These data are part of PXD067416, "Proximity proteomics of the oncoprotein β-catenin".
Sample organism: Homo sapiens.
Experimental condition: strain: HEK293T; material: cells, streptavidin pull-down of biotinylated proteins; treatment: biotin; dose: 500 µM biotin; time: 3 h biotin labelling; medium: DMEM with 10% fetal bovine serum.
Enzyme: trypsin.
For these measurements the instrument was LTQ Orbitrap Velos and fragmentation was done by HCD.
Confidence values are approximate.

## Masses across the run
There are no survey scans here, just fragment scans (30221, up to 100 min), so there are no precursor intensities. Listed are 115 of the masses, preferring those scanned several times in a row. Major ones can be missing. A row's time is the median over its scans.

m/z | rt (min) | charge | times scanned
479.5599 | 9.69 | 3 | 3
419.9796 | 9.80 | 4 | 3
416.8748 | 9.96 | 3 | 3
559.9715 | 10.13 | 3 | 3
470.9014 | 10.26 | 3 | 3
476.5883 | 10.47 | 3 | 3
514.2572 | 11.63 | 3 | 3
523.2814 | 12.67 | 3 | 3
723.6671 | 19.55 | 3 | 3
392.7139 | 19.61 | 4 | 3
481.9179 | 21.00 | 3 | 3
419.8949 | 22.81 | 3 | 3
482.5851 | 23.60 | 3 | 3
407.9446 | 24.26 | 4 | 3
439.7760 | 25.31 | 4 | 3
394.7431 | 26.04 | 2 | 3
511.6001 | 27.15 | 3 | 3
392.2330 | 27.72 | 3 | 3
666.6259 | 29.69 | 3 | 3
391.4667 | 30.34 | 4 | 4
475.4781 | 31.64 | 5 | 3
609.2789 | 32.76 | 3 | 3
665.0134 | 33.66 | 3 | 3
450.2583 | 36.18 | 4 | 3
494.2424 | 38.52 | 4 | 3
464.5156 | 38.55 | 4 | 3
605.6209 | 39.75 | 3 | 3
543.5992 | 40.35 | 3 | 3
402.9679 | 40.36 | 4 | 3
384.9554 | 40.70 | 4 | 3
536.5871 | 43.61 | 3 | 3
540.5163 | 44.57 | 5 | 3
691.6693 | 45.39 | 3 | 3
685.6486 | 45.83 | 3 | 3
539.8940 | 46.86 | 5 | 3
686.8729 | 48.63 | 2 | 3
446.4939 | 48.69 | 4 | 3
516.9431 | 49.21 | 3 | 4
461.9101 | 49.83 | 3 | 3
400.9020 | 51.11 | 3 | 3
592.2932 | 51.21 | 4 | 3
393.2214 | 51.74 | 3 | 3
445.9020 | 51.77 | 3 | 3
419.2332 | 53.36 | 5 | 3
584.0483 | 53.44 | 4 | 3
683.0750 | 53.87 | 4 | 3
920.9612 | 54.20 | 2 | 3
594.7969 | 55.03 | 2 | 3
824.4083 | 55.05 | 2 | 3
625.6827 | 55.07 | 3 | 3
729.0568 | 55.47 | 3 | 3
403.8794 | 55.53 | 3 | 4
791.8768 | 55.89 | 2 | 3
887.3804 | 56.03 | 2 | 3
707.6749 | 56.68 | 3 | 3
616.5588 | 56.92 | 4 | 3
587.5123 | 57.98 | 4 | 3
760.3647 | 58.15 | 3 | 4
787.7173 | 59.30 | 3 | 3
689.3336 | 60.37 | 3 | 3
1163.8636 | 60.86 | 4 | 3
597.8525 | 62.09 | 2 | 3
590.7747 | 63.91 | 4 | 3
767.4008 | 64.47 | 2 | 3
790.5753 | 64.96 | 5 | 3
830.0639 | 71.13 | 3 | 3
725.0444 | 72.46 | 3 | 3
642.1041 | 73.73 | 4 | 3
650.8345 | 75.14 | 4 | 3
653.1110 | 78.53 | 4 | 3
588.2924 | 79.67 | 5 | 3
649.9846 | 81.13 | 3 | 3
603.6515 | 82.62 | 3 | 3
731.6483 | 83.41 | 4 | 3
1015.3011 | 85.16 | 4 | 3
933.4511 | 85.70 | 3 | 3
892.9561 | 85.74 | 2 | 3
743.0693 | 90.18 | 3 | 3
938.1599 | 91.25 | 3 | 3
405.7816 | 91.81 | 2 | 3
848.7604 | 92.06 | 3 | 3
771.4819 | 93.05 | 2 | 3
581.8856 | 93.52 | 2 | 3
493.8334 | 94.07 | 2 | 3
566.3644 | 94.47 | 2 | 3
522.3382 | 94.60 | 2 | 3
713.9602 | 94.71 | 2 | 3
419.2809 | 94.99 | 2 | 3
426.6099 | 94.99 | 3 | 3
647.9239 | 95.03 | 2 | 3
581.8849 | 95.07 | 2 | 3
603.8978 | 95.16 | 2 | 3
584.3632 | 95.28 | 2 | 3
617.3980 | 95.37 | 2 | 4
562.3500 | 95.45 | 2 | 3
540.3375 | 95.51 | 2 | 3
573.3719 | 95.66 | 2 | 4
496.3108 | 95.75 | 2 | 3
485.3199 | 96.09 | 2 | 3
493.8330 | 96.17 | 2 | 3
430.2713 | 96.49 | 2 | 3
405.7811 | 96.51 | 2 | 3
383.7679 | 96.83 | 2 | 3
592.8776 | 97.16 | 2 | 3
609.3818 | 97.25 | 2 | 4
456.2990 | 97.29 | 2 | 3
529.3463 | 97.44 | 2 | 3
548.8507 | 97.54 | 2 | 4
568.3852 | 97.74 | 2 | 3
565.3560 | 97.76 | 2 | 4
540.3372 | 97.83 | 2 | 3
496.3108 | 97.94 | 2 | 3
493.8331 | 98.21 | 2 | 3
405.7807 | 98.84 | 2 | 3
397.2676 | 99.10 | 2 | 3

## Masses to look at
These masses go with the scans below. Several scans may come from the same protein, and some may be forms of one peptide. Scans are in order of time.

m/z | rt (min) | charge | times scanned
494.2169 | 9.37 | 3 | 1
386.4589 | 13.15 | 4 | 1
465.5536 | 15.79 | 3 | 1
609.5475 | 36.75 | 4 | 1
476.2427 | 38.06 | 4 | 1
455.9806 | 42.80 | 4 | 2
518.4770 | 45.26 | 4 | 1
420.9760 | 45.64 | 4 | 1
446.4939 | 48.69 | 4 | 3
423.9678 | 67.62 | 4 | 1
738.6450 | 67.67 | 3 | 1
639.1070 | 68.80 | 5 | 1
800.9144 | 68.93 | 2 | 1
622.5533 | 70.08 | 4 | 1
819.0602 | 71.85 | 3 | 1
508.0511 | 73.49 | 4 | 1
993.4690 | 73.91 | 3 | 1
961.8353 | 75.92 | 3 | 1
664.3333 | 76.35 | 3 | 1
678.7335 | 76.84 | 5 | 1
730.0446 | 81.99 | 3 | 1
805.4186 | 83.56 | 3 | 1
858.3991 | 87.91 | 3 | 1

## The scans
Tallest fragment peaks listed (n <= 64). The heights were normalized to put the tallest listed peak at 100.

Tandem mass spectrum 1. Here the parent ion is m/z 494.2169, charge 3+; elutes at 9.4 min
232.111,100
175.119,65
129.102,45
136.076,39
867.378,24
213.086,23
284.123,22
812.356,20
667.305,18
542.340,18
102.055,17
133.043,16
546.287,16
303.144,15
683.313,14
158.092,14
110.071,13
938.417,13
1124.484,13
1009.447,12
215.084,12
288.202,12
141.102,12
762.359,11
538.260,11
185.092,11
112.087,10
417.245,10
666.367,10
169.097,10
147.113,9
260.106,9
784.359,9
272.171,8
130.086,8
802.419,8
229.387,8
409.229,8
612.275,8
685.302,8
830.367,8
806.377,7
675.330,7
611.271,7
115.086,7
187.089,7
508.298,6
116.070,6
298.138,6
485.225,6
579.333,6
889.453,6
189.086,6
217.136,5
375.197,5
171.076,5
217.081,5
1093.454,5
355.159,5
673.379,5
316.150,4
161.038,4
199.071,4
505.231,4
Proposed peptides:
* C(cam)VPDAAGGC(cam)C(cam)GTKK (fairly confident, 90%)
Identified fragments: 129.102 [y1-H2O], 130.086 [y1-NH3], 133.043 [a1], 147.113 [y1], 232.111 [a2], 260.106 [b2], 284.123 [internal PDA], 355.159 [internal PDAA], 505.231 [y10^2+], 611.271 [y12^2+], 867.378 [y8], 938.417 [y9], 1009.447 [y10], 1124.484 [y11]

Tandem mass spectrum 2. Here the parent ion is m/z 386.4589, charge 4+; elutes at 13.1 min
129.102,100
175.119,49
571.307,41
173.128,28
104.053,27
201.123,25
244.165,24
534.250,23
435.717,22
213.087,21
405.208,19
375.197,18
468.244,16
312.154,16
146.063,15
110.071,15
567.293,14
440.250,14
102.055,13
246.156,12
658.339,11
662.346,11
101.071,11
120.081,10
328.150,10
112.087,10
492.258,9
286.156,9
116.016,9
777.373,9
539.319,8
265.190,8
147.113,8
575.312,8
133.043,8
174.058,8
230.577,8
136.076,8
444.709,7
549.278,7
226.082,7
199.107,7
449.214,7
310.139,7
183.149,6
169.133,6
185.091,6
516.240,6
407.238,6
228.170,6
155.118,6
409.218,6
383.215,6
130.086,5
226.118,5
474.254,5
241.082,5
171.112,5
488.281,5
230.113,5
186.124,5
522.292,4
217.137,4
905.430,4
Proposed peptides:
* VKPDVVQDKETER (confident, 99%)
Identified fragments: 101.071 [Imm-Q], 102.055 [Imm-E], 112.087 [Imm-R-NH3], 175.119 [y1], 228.170 [b2], 312.154 [internal PDV], 405.208 [y3], 440.250 [b4], 444.709 [y7-NH3^2+], 516.240 [y4-H2O], 522.292 [b5-NH3], 534.250 [y4], 539.319 [b5], 662.346 [y5], 777.373 [y6], 905.430 [y7]

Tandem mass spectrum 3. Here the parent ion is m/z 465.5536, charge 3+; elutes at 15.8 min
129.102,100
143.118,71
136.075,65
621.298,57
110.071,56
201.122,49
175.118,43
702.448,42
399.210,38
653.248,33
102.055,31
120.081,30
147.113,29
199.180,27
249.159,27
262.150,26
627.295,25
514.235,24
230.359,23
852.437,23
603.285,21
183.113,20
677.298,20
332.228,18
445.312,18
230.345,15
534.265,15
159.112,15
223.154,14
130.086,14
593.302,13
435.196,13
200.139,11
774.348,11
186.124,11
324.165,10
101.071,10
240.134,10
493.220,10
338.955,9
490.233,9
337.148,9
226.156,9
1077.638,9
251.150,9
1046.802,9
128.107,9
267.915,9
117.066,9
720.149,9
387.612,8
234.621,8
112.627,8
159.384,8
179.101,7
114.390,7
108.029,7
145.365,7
Proposed peptides:
* YRDVSPYDHSR (confident, 99%)
Identified fragments: 110.071 [Imm-H], 136.075 [Imm-Y], 175.118 [y1], 262.150 [y2], 399.210 [y3], 435.196 [b3], 514.235 [y4], 534.265 [b4], 593.302 [a5], 603.285 [b5-H2O], 621.298 [b5], 677.298 [y5], 774.348 [y6]

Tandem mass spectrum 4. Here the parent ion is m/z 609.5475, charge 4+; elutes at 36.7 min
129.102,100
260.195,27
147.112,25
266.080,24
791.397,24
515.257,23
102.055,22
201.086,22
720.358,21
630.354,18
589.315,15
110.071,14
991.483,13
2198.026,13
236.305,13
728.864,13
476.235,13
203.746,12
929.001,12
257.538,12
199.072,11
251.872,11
Proposed peptides: not identified

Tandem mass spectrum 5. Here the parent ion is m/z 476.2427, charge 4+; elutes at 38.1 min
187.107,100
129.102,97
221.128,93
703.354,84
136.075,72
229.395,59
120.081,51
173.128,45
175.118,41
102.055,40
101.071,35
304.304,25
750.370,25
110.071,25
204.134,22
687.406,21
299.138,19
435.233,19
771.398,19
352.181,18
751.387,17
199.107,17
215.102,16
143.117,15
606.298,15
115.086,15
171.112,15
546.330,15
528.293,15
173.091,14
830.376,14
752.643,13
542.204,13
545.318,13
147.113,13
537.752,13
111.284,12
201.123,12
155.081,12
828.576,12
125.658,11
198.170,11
Proposed peptides:
* TPTTPGFAAQNLPNGYPR (fairly confident, 90%)
Identified fragments: 101.071 [Imm-Q], 120.081 [Imm-F], 136.075 [Imm-Y], 171.112 [a2], 175.118 [y1], 199.107 [b2], 352.181 [y6^2+], 435.233 [y3], 606.298 [y5], 703.354 [y6], 751.387 [y14^2+]

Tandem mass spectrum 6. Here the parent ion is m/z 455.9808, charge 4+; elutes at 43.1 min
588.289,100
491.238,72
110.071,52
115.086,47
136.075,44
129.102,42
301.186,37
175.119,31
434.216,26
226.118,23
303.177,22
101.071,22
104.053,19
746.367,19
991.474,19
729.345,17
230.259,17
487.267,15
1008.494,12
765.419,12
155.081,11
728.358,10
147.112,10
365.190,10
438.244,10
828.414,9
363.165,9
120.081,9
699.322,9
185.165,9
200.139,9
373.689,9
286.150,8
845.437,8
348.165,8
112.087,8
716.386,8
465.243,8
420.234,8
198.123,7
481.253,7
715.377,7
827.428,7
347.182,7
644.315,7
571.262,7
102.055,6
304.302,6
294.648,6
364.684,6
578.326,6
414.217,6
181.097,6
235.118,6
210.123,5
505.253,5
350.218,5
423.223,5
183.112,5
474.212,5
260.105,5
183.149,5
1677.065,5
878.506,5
Proposed peptides:
* QVHPFHVYPQPGMQR (confident, 99%)
Identified fragments: 101.071 [a1], 104.053 [Imm-M], 110.071 [Imm-H], 112.087 [Imm-R-NH3], 120.081 [Imm-F], 136.075 [Imm-Y], 155.081 [internal PG], 175.119 [y1], 198.123 [internal PQ-CO], 200.139 [a2], 210.123 [b2-H2O], 226.118 [internal PQ], 235.118 [internal HP], 260.105 [internal MQ], 286.150 [y2-NH3], 294.648 [y5^2+], 303.177 [y2], 347.182 [b3-H2O], 348.165 [b3-NH3], 364.684 [b6-H2O^2+], 365.190 [b3], 373.689 [b6^2+], 414.217 [b7-H2O^2+], 423.223 [b7^2+], 434.216 [y3], 474.212 [y4-NH3], 481.253 [internal VHPF], 491.238 [y4], 571.262 [y5-NH3], 588.289 [y5], 644.315 [internal PFHVY], 699.322 [y6-NH3], 728.358 [b6-H2O], 729.345 [b6-NH3], 746.367 [b6], 827.428 [b7-H2O], 828.414 [b7-NH3], 845.437 [b7], 991.474 [b8-NH3], 1008.494 [b8]
Likely co-fragmented peptide: KQMVIDVLHPGK (3+), giving 147.112 [y1], 301.186 [y3], 438.244 [y4], 487.267 [b4], 715.377 [b6], 765.419 [y7], 878.506 [y8]

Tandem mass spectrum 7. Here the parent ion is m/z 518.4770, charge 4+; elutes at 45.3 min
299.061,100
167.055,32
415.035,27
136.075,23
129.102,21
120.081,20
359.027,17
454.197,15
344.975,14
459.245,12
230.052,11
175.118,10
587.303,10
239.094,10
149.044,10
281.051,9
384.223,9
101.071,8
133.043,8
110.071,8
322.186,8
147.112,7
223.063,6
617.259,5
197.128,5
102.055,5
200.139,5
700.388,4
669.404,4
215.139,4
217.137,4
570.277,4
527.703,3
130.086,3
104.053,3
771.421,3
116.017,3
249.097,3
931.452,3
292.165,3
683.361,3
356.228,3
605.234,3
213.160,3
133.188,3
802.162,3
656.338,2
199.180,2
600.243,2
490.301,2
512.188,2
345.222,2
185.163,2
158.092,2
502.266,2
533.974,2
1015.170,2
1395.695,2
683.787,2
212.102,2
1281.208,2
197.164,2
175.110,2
Proposed peptides:
* C(cam)RHYFC(cam)ESC(cam)ALQHFR (confident, 99%)
Identified fragments: 101.071 [Imm-Q], 102.055 [Imm-E], 110.071 [Imm-H], 120.081 [Imm-F], 133.043 [a1], 136.075 [Imm-Y], 158.092 [y1-NH3], 175.118 [y1], 322.186 [y2], 454.197 [b3], 459.245 [y3], 570.277 [y4-NH3], 587.303 [y4], 617.259 [b4], 683.361 [y5-NH3], 700.388 [y5], 771.421 [y6], 931.452 [y7]

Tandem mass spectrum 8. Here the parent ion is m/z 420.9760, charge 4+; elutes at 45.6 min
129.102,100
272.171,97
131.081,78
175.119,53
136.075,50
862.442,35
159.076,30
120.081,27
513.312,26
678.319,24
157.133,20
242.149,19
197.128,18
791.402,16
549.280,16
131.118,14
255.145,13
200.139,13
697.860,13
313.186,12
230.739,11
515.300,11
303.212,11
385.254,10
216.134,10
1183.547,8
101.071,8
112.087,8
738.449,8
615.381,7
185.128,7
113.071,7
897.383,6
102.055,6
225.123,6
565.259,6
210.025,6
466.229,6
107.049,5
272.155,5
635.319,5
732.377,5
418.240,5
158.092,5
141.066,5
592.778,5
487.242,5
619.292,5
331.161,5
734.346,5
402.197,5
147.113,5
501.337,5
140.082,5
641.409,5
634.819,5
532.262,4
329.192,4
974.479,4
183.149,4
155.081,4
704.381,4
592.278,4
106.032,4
Proposed peptides:
* ASKDYSGFRGNIIPR (confident, 99%)
Identified fragments: 112.087 [Imm-R-NH3], 120.081 [Imm-F], 131.081 [a2], 136.075 [Imm-Y], 141.066 [b2-H2O], 158.092 [y1-NH3], 159.076 [b2], 175.119 [y1], 216.134 [internal SK], 255.145 [y2-NH3], 272.171 [y2], 331.161 [internal SKD], 385.254 [y3], 402.197 [b4], 515.300 [y9^2+], 565.259 [b5], 592.278 [b11^2+], 592.778 [b11^2+ 13C], 697.860 [y12^2+], 1183.547 [b11]

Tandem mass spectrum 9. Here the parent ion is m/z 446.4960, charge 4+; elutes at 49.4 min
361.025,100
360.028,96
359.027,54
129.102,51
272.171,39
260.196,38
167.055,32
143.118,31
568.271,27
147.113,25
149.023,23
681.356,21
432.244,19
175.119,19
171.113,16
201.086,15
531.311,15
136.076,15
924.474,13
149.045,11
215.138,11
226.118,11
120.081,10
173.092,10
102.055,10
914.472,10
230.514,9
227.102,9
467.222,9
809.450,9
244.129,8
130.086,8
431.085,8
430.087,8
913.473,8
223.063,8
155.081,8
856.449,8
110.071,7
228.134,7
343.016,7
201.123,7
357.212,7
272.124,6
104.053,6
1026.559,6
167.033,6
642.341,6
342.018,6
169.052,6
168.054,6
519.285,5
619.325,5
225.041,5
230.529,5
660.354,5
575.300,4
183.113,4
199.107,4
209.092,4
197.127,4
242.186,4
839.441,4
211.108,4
Proposed peptides:
* IKREVDDLGPEVGDIK (fairly confident, 90%)
Identified fragments: 102.055 [Imm-E], 129.102 [y1-H2O], 130.086 [y1-NH3], 147.113 [y1], 242.186 [b2], 260.196 [y2], 357.212 [y3-H2O], 432.244 [y4], 531.311 [y5], 642.341 [y6-H2O], 660.354 [y6], 856.449 [b7], 1026.559 [b9]
Likely co-fragmented peptide: VAELDKITYER (3+), giving 171.113 [b2], 175.119 [y1], 467.222 [y3], 568.271 [y4], 681.356 [y5], 809.450 [y6], 924.474 [y7]

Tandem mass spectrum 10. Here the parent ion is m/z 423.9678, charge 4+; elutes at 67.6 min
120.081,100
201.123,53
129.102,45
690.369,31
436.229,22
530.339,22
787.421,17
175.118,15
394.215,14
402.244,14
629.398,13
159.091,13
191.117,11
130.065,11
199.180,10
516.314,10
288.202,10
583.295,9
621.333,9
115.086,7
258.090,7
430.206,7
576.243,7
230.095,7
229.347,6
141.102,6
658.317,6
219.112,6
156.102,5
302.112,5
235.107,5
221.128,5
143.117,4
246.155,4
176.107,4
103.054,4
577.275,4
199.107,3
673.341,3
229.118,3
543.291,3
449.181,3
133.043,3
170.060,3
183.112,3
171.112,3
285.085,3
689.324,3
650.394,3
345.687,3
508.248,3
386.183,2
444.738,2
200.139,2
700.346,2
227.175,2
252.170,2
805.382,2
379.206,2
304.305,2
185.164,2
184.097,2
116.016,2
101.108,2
Proposed peptides:
* DIKWDFTPC(cam)KNLR (confident, 99%)
Identified fragments: 101.108 [Imm-K], 120.081 [Imm-F], 133.043 [Imm-C(cam)], 159.091 [Imm-W], 171.112 [internal TP-CO], 175.118 [y1], 199.107 [internal TP], 201.123 [a2], 229.118 [b2], 230.095 [internal PC(cam)-CO], 258.090 [internal PC(cam)], 288.202 [y2], 302.112 [internal WD], 345.687 [y5^2+], 386.183 [internal PC(cam)K], 394.215 [y6^2+], 402.244 [y3], 430.206 [internal KWD], 436.229 [y7-NH3^2+], 444.738 [y7^2+], 449.181 [internal WDF], 530.339 [y4], 543.291 [b4], 577.275 [internal KWDF], 658.317 [b5], 673.341 [y5-NH3], 690.369 [y5], 787.421 [y6], 805.382 [b6]

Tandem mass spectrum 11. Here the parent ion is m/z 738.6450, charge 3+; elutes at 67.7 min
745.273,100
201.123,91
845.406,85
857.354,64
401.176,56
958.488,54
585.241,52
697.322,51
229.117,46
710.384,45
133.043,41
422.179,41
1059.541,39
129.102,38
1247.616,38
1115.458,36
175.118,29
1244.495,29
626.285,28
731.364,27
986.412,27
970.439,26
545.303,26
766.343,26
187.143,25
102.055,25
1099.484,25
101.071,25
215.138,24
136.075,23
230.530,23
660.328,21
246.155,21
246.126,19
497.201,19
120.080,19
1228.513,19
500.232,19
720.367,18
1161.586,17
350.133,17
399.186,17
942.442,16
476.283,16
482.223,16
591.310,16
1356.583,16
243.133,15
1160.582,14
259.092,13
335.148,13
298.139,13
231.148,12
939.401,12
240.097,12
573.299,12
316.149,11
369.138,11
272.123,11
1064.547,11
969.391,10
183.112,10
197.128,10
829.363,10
Proposed peptides:
* REDPQAC(cam)IEEQLC(cam)YSC(cam)R (fairly confident, 90%)
Identified fragments: 101.071 [Imm-Q], 102.055 [Imm-E], 133.043 [Imm-C(cam)], 136.075 [Imm-Y], 175.118 [y1], 335.148 [y2], 401.176 [b3], 422.179 [y3], 500.232 [internal IEEQ], 585.241 [y4], 626.285 [b5], 697.322 [b6], 745.273 [y5], 829.363 [a7], 857.354 [b7], 942.442 [a8], 969.391 [y7-NH3], 970.439 [b8], 986.412 [y7], 1099.484 [b9], 1115.458 [y8], 1228.513 [b10], 1244.495 [y9], 1356.583 [b11]

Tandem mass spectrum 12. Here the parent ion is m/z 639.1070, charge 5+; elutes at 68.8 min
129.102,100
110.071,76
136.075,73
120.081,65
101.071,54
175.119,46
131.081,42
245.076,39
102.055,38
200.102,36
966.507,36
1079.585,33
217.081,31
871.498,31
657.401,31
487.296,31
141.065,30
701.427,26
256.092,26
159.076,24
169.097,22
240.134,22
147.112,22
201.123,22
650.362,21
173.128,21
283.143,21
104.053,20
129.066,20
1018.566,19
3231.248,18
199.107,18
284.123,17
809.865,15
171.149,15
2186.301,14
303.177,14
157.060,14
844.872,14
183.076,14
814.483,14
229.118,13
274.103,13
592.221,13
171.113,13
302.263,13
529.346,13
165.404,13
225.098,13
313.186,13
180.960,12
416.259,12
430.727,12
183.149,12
Proposed peptides:
* ASDPAAYVSHLPVHQDGSC(cam)NGLQHYAALGR (tentative, 60%)
Identified fragments: 101.071 [Imm-Q], 110.071 [Imm-H], 131.081 [a2], 136.075 [Imm-Y], 141.065 [b2-H2O], 159.076 [b2], 175.119 [y1], 240.134 [internal PAA], 256.092 [b3-H2O], 274.103 [b3], 284.123 [internal DPA], 313.186 [internal AALG], 416.259 [y4], 487.296 [y5], 650.362 [y6], 809.865 [y15^2+]

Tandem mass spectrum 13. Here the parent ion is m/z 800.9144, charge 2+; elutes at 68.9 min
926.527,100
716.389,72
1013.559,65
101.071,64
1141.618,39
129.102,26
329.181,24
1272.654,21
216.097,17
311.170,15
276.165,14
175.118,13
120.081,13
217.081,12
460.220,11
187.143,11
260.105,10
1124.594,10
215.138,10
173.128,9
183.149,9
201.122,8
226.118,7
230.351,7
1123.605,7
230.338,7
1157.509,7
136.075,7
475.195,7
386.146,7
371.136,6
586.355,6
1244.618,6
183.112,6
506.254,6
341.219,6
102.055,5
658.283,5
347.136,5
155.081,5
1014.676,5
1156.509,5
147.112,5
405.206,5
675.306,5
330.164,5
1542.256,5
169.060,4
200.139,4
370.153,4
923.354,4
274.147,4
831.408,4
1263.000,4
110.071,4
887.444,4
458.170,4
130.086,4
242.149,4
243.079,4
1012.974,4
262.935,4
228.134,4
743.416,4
Proposed peptides:
* LSQMQSPIPLTETR (fairly confident, 90%)
Identified fragments: 101.071 [Imm-Q], 102.055 [Imm-E], 173.128 [a2], 175.118 [y1], 183.112 [b2-H2O], 187.143 [internal LT-CO], 201.122 [b2], 215.138 [internal LT], 216.097 [internal SQ], 260.105 [internal QM], 276.165 [y2], 311.170 [b3-H2O], 329.181 [b3], 347.136 [internal SQM], 405.206 [y3], 460.220 [b4], 475.195 [internal SQMQ], 506.254 [y4], 658.283 [b6-NH3], 675.306 [b6], 716.389 [y6], 926.527 [y8], 1013.559 [y9], 1123.605 [y10-H2O], 1124.594 [y10-NH3], 1141.618 [y10], 1272.654 [y11]

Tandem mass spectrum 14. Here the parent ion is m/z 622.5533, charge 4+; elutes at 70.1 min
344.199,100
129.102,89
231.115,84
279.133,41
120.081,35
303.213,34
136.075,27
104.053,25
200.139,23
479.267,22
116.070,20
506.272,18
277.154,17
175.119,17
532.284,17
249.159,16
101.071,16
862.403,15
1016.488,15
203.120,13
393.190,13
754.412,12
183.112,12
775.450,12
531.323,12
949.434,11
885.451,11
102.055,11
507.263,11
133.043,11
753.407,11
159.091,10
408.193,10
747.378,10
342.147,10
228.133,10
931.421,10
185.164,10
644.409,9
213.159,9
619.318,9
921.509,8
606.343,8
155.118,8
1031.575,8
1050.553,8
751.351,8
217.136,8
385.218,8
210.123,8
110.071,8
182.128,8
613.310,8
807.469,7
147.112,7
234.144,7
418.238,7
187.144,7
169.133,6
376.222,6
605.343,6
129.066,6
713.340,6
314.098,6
Proposed peptides:
* DRIFSQDSLC(cam)SQENYIIDKR (confident, 99%)
Identified fragments: 101.071 [Imm-Q], 102.055 [Imm-E], 120.081 [Imm-F], 133.043 [Imm-C(cam)], 136.075 [Imm-Y], 175.119 [y1], 303.213 [y2], 385.218 [b3], 418.238 [y3], 531.323 [y4], 532.284 [b4], 619.318 [b5], 644.409 [y5], 713.340 [y11^2+], 747.378 [b6], 807.469 [y6], 862.403 [b7], 921.509 [y7], 931.421 [b8-H2O], 949.434 [b8], 1050.553 [y8]

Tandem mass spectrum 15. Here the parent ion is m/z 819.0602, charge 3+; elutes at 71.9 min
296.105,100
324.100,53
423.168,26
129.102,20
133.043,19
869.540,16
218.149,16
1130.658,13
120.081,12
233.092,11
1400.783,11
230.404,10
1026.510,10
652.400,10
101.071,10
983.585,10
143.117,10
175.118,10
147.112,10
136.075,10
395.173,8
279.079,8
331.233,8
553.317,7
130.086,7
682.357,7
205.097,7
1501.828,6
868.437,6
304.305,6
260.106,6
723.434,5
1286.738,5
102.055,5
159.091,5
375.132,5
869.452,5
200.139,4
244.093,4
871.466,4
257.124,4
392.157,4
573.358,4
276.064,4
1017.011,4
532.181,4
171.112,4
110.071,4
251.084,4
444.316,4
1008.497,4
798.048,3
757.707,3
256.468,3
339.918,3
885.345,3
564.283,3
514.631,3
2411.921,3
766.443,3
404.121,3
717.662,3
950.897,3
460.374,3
Proposed peptides:
* C(cam)YVC(cam)DQQTNGVFNPAKELIAK (confident, 99%)
Identified fragments: 101.071 [Imm-Q], 102.055 [Imm-E], 120.081 [Imm-F], 129.102 [y1-H2O], 130.086 [y1-NH3], 133.043 [a1], 136.075 [Imm-Y], 147.112 [y1], 200.139 [y2-H2O], 218.149 [y2], 244.093 [internal DQ], 257.124 [internal QQ], 260.106 [internal VC(cam)], 276.064 [internal C(cam)D], 296.105 [a2], 324.100 [b2], 331.233 [y3], 375.132 [internal VC(cam)D], 395.173 [a3], 404.121 [internal C(cam)DQ], 423.168 [b3], 444.316 [y4], 532.181 [internal C(cam)DQQ], 573.358 [y5], 652.400 [internal PAKELI], 869.540 [y8], 983.585 [y9], 1008.497 [y18-NH3^2+], 1017.011 [y18^2+], 1130.658 [y10], 1286.738 [y12], 1400.783 [y13], 1501.828 [y14]

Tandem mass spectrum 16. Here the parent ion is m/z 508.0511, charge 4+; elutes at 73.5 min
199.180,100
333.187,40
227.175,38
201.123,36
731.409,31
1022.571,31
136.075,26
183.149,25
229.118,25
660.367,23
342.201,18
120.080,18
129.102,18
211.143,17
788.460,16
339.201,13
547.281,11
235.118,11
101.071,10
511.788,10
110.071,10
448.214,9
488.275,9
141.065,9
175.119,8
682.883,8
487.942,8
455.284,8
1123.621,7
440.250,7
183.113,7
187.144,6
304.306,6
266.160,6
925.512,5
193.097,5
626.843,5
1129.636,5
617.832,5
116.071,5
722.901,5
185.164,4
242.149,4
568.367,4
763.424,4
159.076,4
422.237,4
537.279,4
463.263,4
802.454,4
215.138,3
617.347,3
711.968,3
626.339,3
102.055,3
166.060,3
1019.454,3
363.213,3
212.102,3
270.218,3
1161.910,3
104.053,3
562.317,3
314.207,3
Proposed peptides:
* LLLDIPLQTPHKLVDTGR (confident, 99%)
Identified fragments: 101.071 [Imm-Q], 110.071 [Imm-H], 141.065 [internal TG-H2O], 159.076 [internal TG], 175.119 [y1], 183.149 [internal IP-CO], 199.180 [a2], 201.123 [internal LD-CO], 211.143 [internal IP], 227.175 [b2], 229.118 [internal LD], 235.118 [internal PH], 242.149 [internal LQ], 266.160 [internal HK], 333.187 [y3], 339.201 [internal PLQ], 342.201 [internal LLD], 363.213 [internal PHK], 440.250 [internal PLQT], 448.214 [y4], 455.284 [b4], 463.263 [y8^2+], 487.942 [y13^3+], 488.275 [y13^3+ 13C], 511.788 [y9^2+], 547.281 [y5], 562.317 [y10^2+], 568.367 [b5], 617.832 [y11-NH3^2+], 626.339 [y11^2+], 660.367 [y6], 682.883 [y12^2+], 722.901 [y13-NH3^2+], 731.409 [y13^2+], 788.460 [y7], 925.512 [y8], 1022.571 [y9], 1123.621 [y10]

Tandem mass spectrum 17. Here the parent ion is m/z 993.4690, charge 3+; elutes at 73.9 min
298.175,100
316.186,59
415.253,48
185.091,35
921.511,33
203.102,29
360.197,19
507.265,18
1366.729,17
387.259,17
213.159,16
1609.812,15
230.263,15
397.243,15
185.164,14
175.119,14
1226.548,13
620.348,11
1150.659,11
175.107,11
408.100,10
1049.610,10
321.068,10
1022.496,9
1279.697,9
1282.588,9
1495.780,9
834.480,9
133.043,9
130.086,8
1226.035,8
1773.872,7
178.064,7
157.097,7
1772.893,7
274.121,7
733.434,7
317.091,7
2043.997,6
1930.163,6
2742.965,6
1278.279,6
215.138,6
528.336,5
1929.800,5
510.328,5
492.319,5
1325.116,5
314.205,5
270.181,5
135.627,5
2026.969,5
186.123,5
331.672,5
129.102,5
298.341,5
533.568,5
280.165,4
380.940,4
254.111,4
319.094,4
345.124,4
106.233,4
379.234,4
Proposed peptides:
* TTIVIC(cam)C(cam)SPSSYNESETKSTLLFGQR (fairly confident, 90%)
Identified fragments: 133.043 [Imm-C(cam)], 175.107 [a2], 175.119 [y1], 185.091 [b2-H2O], 185.164 [internal IV-CO], 203.102 [b2], 213.159 [internal IV], 215.138 [internal TI], 274.121 [internal IC(cam)], 298.175 [b3-H2O], 314.205 [internal TIV], 316.186 [b3], 321.068 [internal C(cam)C(cam)], 345.124 [internal C(cam)SP], 360.197 [y3], 387.259 [a4], 397.243 [b4-H2O], 408.100 [internal C(cam)C(cam)S], 415.253 [b4], 507.265 [y4], 510.328 [b5-H2O], 528.336 [b5], 620.348 [y5], 733.434 [y6], 834.480 [y7], 921.511 [y8], 1022.496 [y18^2+], 1049.610 [y9], 1150.659 [y10], 1226.035 [y21^2+], 1279.697 [y11], 1282.588 [y22^2+], 1366.729 [y12], 1495.780 [y13], 1609.812 [y14], 1772.893 [y15], 1929.800 [b17], 2026.969 [y18-NH3], 2043.997 [y18]

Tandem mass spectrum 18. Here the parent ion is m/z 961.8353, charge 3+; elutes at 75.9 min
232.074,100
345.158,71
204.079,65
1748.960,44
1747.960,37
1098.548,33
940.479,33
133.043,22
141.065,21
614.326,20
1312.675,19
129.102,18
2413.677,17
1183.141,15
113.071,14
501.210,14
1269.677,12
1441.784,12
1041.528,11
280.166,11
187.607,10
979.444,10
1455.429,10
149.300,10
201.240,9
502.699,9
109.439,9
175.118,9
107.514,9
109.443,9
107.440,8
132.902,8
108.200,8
Proposed peptides:
* C(cam)ALSSPSLAFTPPIKTLGTPTQPGSTPR at M+1 (fairly confident, 90%)
Identified fragments: 133.043 [a1], 175.118 [y1], 204.079 [a2], 232.074 [b2], 345.158 [b3], 501.210 [b5-H2O], 614.326 [y6], 940.479 [y9], 1041.528 [y10], 1098.548 [y11], 1269.677 [y25^2+], 1312.675 [y13], 1747.960 [y17], 1748.960 [y17 13C]

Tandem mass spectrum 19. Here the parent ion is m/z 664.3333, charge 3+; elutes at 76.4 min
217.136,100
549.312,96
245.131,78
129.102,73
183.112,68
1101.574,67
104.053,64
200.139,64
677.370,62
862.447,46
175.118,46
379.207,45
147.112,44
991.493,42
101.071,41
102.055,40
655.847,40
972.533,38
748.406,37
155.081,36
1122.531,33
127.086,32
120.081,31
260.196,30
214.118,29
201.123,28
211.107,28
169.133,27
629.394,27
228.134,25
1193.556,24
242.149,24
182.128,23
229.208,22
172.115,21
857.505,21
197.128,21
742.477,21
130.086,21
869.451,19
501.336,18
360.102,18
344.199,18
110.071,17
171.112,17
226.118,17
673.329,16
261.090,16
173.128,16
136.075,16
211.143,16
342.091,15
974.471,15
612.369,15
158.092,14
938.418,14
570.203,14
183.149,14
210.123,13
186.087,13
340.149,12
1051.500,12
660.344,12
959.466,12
Proposed peptides:
* MLVSGQGPVMENAQGLGFR (confident, 99%)
Identified fragments: 101.071 [Imm-Q], 102.055 [Imm-E], 104.053 [Imm-M], 120.081 [Imm-F], 158.092 [y1-NH3], 175.118 [y1], 217.136 [a2], 228.134 [internal GLG], 245.131 [b2], 344.199 [b3], 379.207 [y3], 549.312 [y5], 660.344 [y6-NH3], 673.329 [b7], 677.370 [y6], 748.406 [y7], 862.447 [y8], 869.451 [b9], 974.471 [y9-NH3], 991.493 [y9], 1122.531 [y10]

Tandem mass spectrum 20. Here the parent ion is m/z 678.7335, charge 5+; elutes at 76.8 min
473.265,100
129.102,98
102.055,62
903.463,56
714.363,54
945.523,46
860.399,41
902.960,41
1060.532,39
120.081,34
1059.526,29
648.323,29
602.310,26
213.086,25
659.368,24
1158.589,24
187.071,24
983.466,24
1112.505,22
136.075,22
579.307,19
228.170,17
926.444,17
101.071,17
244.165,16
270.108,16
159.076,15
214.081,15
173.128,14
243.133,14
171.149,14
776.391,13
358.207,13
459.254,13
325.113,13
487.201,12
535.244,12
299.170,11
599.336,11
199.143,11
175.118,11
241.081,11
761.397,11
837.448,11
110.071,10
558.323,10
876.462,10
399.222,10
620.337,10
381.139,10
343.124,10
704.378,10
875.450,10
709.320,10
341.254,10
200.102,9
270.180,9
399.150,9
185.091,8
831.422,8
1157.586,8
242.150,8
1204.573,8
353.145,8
Proposed peptides:
* VKLEEDPDGEEGSSIPWNHLPDPEIFRQR (confident, 99%)
Identified fragments: 101.071 [Imm-Q], 102.055 [Imm-E], 110.071 [Imm-H], 120.081 [Imm-F], 175.118 [y1], 228.170 [b2], 270.108 [internal PDG], 341.254 [b3], 399.150 [internal PDGE], 473.265 [y7^2+], 487.201 [internal LEED], 579.307 [y9^2+], 599.336 [b5], 602.310 [y14^3+], 648.323 [internal PWNHL], 704.378 [y11^2+], 714.363 [b6], 761.397 [y12^2+], 902.960 [y14^2+], 903.463 [y14^2+ 13C], 926.444 [b8], 945.523 [y7], 983.466 [b9], 1112.505 [b10]

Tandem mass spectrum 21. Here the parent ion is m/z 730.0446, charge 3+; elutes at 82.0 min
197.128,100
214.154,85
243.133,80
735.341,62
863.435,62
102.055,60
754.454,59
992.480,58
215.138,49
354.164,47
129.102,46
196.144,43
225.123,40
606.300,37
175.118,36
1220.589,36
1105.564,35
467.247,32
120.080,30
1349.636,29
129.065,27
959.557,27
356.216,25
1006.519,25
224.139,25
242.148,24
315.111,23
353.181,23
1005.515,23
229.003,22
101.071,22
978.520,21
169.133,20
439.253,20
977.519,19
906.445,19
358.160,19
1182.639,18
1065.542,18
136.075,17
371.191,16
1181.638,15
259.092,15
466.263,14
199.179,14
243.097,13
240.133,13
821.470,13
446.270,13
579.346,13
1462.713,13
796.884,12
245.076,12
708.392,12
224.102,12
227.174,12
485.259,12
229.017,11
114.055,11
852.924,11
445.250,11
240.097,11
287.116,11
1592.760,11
Proposed peptides:
* QIEILELEDLEKEC(cam)SLAR (confident, 99%)
Identified fragments: 101.071 [a1], 102.055 [Imm-E], 175.118 [y1], 199.179 [internal IL-CO], 214.154 [a2], 215.138 [internal IE-CO], 224.139 [b2-H2O], 225.123 [b2-NH3], 227.174 [internal IL], 242.148 [b2], 243.133 [internal IE], 245.076 [internal ED], 353.181 [b3-H2O], 354.164 [b3-NH3], 356.216 [internal IEI], 358.160 [internal LED], 371.191 [b3], 446.270 [y4], 466.263 [b4-H2O], 467.247 [b4-NH3], 485.259 [internal EILE], 579.346 [b5-H2O], 606.300 [y5], 708.392 [b6-H2O], 735.341 [y6], 821.470 [b7-H2O], 852.924 [y14^2+], 863.435 [y7], 906.445 [b15-H2O^2+], 992.480 [y8], 1065.542 [b9-H2O], 1105.564 [y9], 1220.589 [y10], 1349.636 [y11], 1462.713 [y12]

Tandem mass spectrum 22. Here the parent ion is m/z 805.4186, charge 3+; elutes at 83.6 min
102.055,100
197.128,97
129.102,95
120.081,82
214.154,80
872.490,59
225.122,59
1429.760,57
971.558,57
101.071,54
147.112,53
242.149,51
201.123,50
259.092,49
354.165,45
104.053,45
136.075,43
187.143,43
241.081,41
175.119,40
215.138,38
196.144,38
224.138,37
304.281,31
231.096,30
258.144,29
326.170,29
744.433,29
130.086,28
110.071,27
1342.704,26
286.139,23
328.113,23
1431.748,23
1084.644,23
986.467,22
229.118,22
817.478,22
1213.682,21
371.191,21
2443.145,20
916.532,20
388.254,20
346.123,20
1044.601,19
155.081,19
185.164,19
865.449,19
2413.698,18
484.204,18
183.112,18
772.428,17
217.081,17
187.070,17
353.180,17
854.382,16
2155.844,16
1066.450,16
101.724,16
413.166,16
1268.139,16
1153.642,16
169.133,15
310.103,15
Proposed peptides:
* QLEESVDALSEELVQLRAQEK (fairly confident, 90%)
Identified fragments: 101.071 [a1], 102.055 [Imm-E], 129.102 [y1-H2O], 130.086 [y1-NH3], 147.112 [y1], 214.154 [a2], 224.138 [b2-H2O], 225.122 [b2-NH3], 242.149 [b2], 258.144 [y2-H2O], 286.139 [internal VDA], 328.113 [internal EES-H2O], 346.123 [internal EES], 353.180 [b3-H2O], 354.165 [b3-NH3], 371.191 [b3], 744.433 [y6], 854.382 [b8-H2O], 872.490 [y7], 971.558 [y8], 1084.644 [y9], 1213.682 [y10], 1429.760 [y12]

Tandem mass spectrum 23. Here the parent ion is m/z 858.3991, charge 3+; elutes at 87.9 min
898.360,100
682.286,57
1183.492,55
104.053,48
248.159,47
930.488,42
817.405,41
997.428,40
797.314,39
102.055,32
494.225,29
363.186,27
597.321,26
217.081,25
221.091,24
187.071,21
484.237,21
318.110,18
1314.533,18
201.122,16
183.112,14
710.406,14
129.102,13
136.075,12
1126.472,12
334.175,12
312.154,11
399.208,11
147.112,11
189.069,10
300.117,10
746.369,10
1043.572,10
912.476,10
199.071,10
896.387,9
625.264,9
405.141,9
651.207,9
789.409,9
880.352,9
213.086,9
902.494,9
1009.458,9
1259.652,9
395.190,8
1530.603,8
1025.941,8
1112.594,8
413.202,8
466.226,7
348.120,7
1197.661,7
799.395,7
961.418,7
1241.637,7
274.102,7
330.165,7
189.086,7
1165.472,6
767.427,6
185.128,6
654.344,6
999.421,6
Proposed peptides:
* YGLPDSLAILSEMGEVTDGMMDTK (confident, 99%)
Identified fragments: 102.055 [Imm-E], 104.053 [Imm-M], 129.102 [y1-H2O], 136.075 [Imm-Y], 147.112 [y1], 183.112 [internal SL-H2O], 185.128 [internal LA], 187.071 [internal GE], 189.069 [internal MG], 189.086 [internal SE-CO], 199.071 [internal SE-H2O], 201.122 [internal SL], 213.086 [internal PD], 217.081 [internal SE], 221.091 [b2], 248.159 [y2], 274.102 [internal TDG], 300.117 [internal PDS], 312.154 [internal LSE-H2O], 318.110 [internal EMG], 330.165 [internal LSE], 334.175 [b3], 348.120 [internal SEM], 363.186 [y3], 405.141 [internal SEMG], 413.202 [internal LPDS], 484.237 [internal PDSLA], 494.225 [y4], 597.321 [internal PDSLAI], 625.264 [y5], 682.286 [y6], 746.369 [b7], 789.409 [a8], 797.314 [y7], 799.395 [b8-H2O], 817.405 [b8], 880.352 [y8-H2O], 898.360 [y8], 902.494 [a9], 912.476 [b9-H2O], 930.488 [b9], 997.428 [y9], 1043.572 [b10], 1112.594 [b11-H2O], 1126.472 [y10], 1165.472 [y11-H2O], 1183.492 [y11], 1241.637 [b12-H2O], 1259.652 [b12], 1314.533 [y12], 1530.603 [y14]

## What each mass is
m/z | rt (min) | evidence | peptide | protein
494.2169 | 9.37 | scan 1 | C(cam)VPDAAGGC(cam)C(cam)GTKK | AS3MT
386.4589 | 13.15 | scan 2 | VKPDVVQDKETER | RRP15
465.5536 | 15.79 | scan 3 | YRDVSPYDHSR | PTPN2
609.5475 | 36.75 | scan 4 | no label | -
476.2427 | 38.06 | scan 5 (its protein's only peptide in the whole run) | TPTTPGFAAQNLPNGYPR | FRS2 (rests on one peptide)
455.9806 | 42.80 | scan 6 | QVHPFHVYPQPGMQR | BAG3
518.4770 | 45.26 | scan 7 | C(cam)RHYFC(cam)ESC(cam)ALQHFR | RNF113A
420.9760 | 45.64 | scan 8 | ASKDYSGFRGNIIPR | LARP4
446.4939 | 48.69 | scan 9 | IKREVDDLGPEVGDIK | DHX15
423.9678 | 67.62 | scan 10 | DIKWDFTPC(cam)KNLR | ATP6V1A
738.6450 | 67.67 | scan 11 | REDPQAC(cam)IEEQLC(cam)YSC(cam)R | CTU2
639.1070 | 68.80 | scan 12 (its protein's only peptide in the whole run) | ASDPAAYVSHLPVHQDGSC(cam)NGLQHYAALGR (uncertain) | POLRMT, if the peptide is right (rests on one peptide)
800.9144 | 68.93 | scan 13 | LSQMQSPIPLTETR | CTU2
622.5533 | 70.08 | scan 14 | DRIFSQDSLC(cam)SQENYIIDKR | R3HDM1
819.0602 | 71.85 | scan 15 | C(cam)YVC(cam)DQQTNGVFNPAKELIAK | RNF113A
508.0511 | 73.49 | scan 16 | LLLDIPLQTPHKLVDTGR | RANBP2 (or a close relative)
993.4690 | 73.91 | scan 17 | TTIVIC(cam)C(cam)SPSSYNESETKSTLLFGQR | KIF5B
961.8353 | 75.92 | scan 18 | C(cam)ALSSPSLAFTPPIKTLGTPTQPGSTPR at M+1 | NUP35
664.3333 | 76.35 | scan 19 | MLVSGQGPVMENAQGLGFR | HDHD5
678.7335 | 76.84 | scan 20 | VKLEEDPDGEEGSSIPWNHLPDPEIFRQR | ZNF24
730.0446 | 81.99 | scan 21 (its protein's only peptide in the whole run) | QIEILELEDLEKEC(cam)SLAR | NUP160 (rests on one peptide)
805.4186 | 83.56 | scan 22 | QLEESVDALSEELVQLRAQEK | KIF5B
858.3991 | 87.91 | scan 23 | YGLPDSLAILSEMGEVTDGMMDTK | CCDC47

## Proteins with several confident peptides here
- Scans 7 and 15: 2 peptides of E3 ubiquitin-protein ligase RNF113A (RNF113A, O15541). These scans cover residues 277-291 and 296-316 of its 343 residues.
- Scans 11 and 13: 2 peptides of Cytoplasmic tRNA 2-thiolation protein 2 (CTU2, Q2VPK5). These scans cover residues 414-427 and 451-467 of its 515 residues.
- Scans 17 and 22: 2 peptides of Kinesin-1 heavy chain (KIF5B, P33176). These scans cover residues 296-321 and 659-679 of its 963 residues.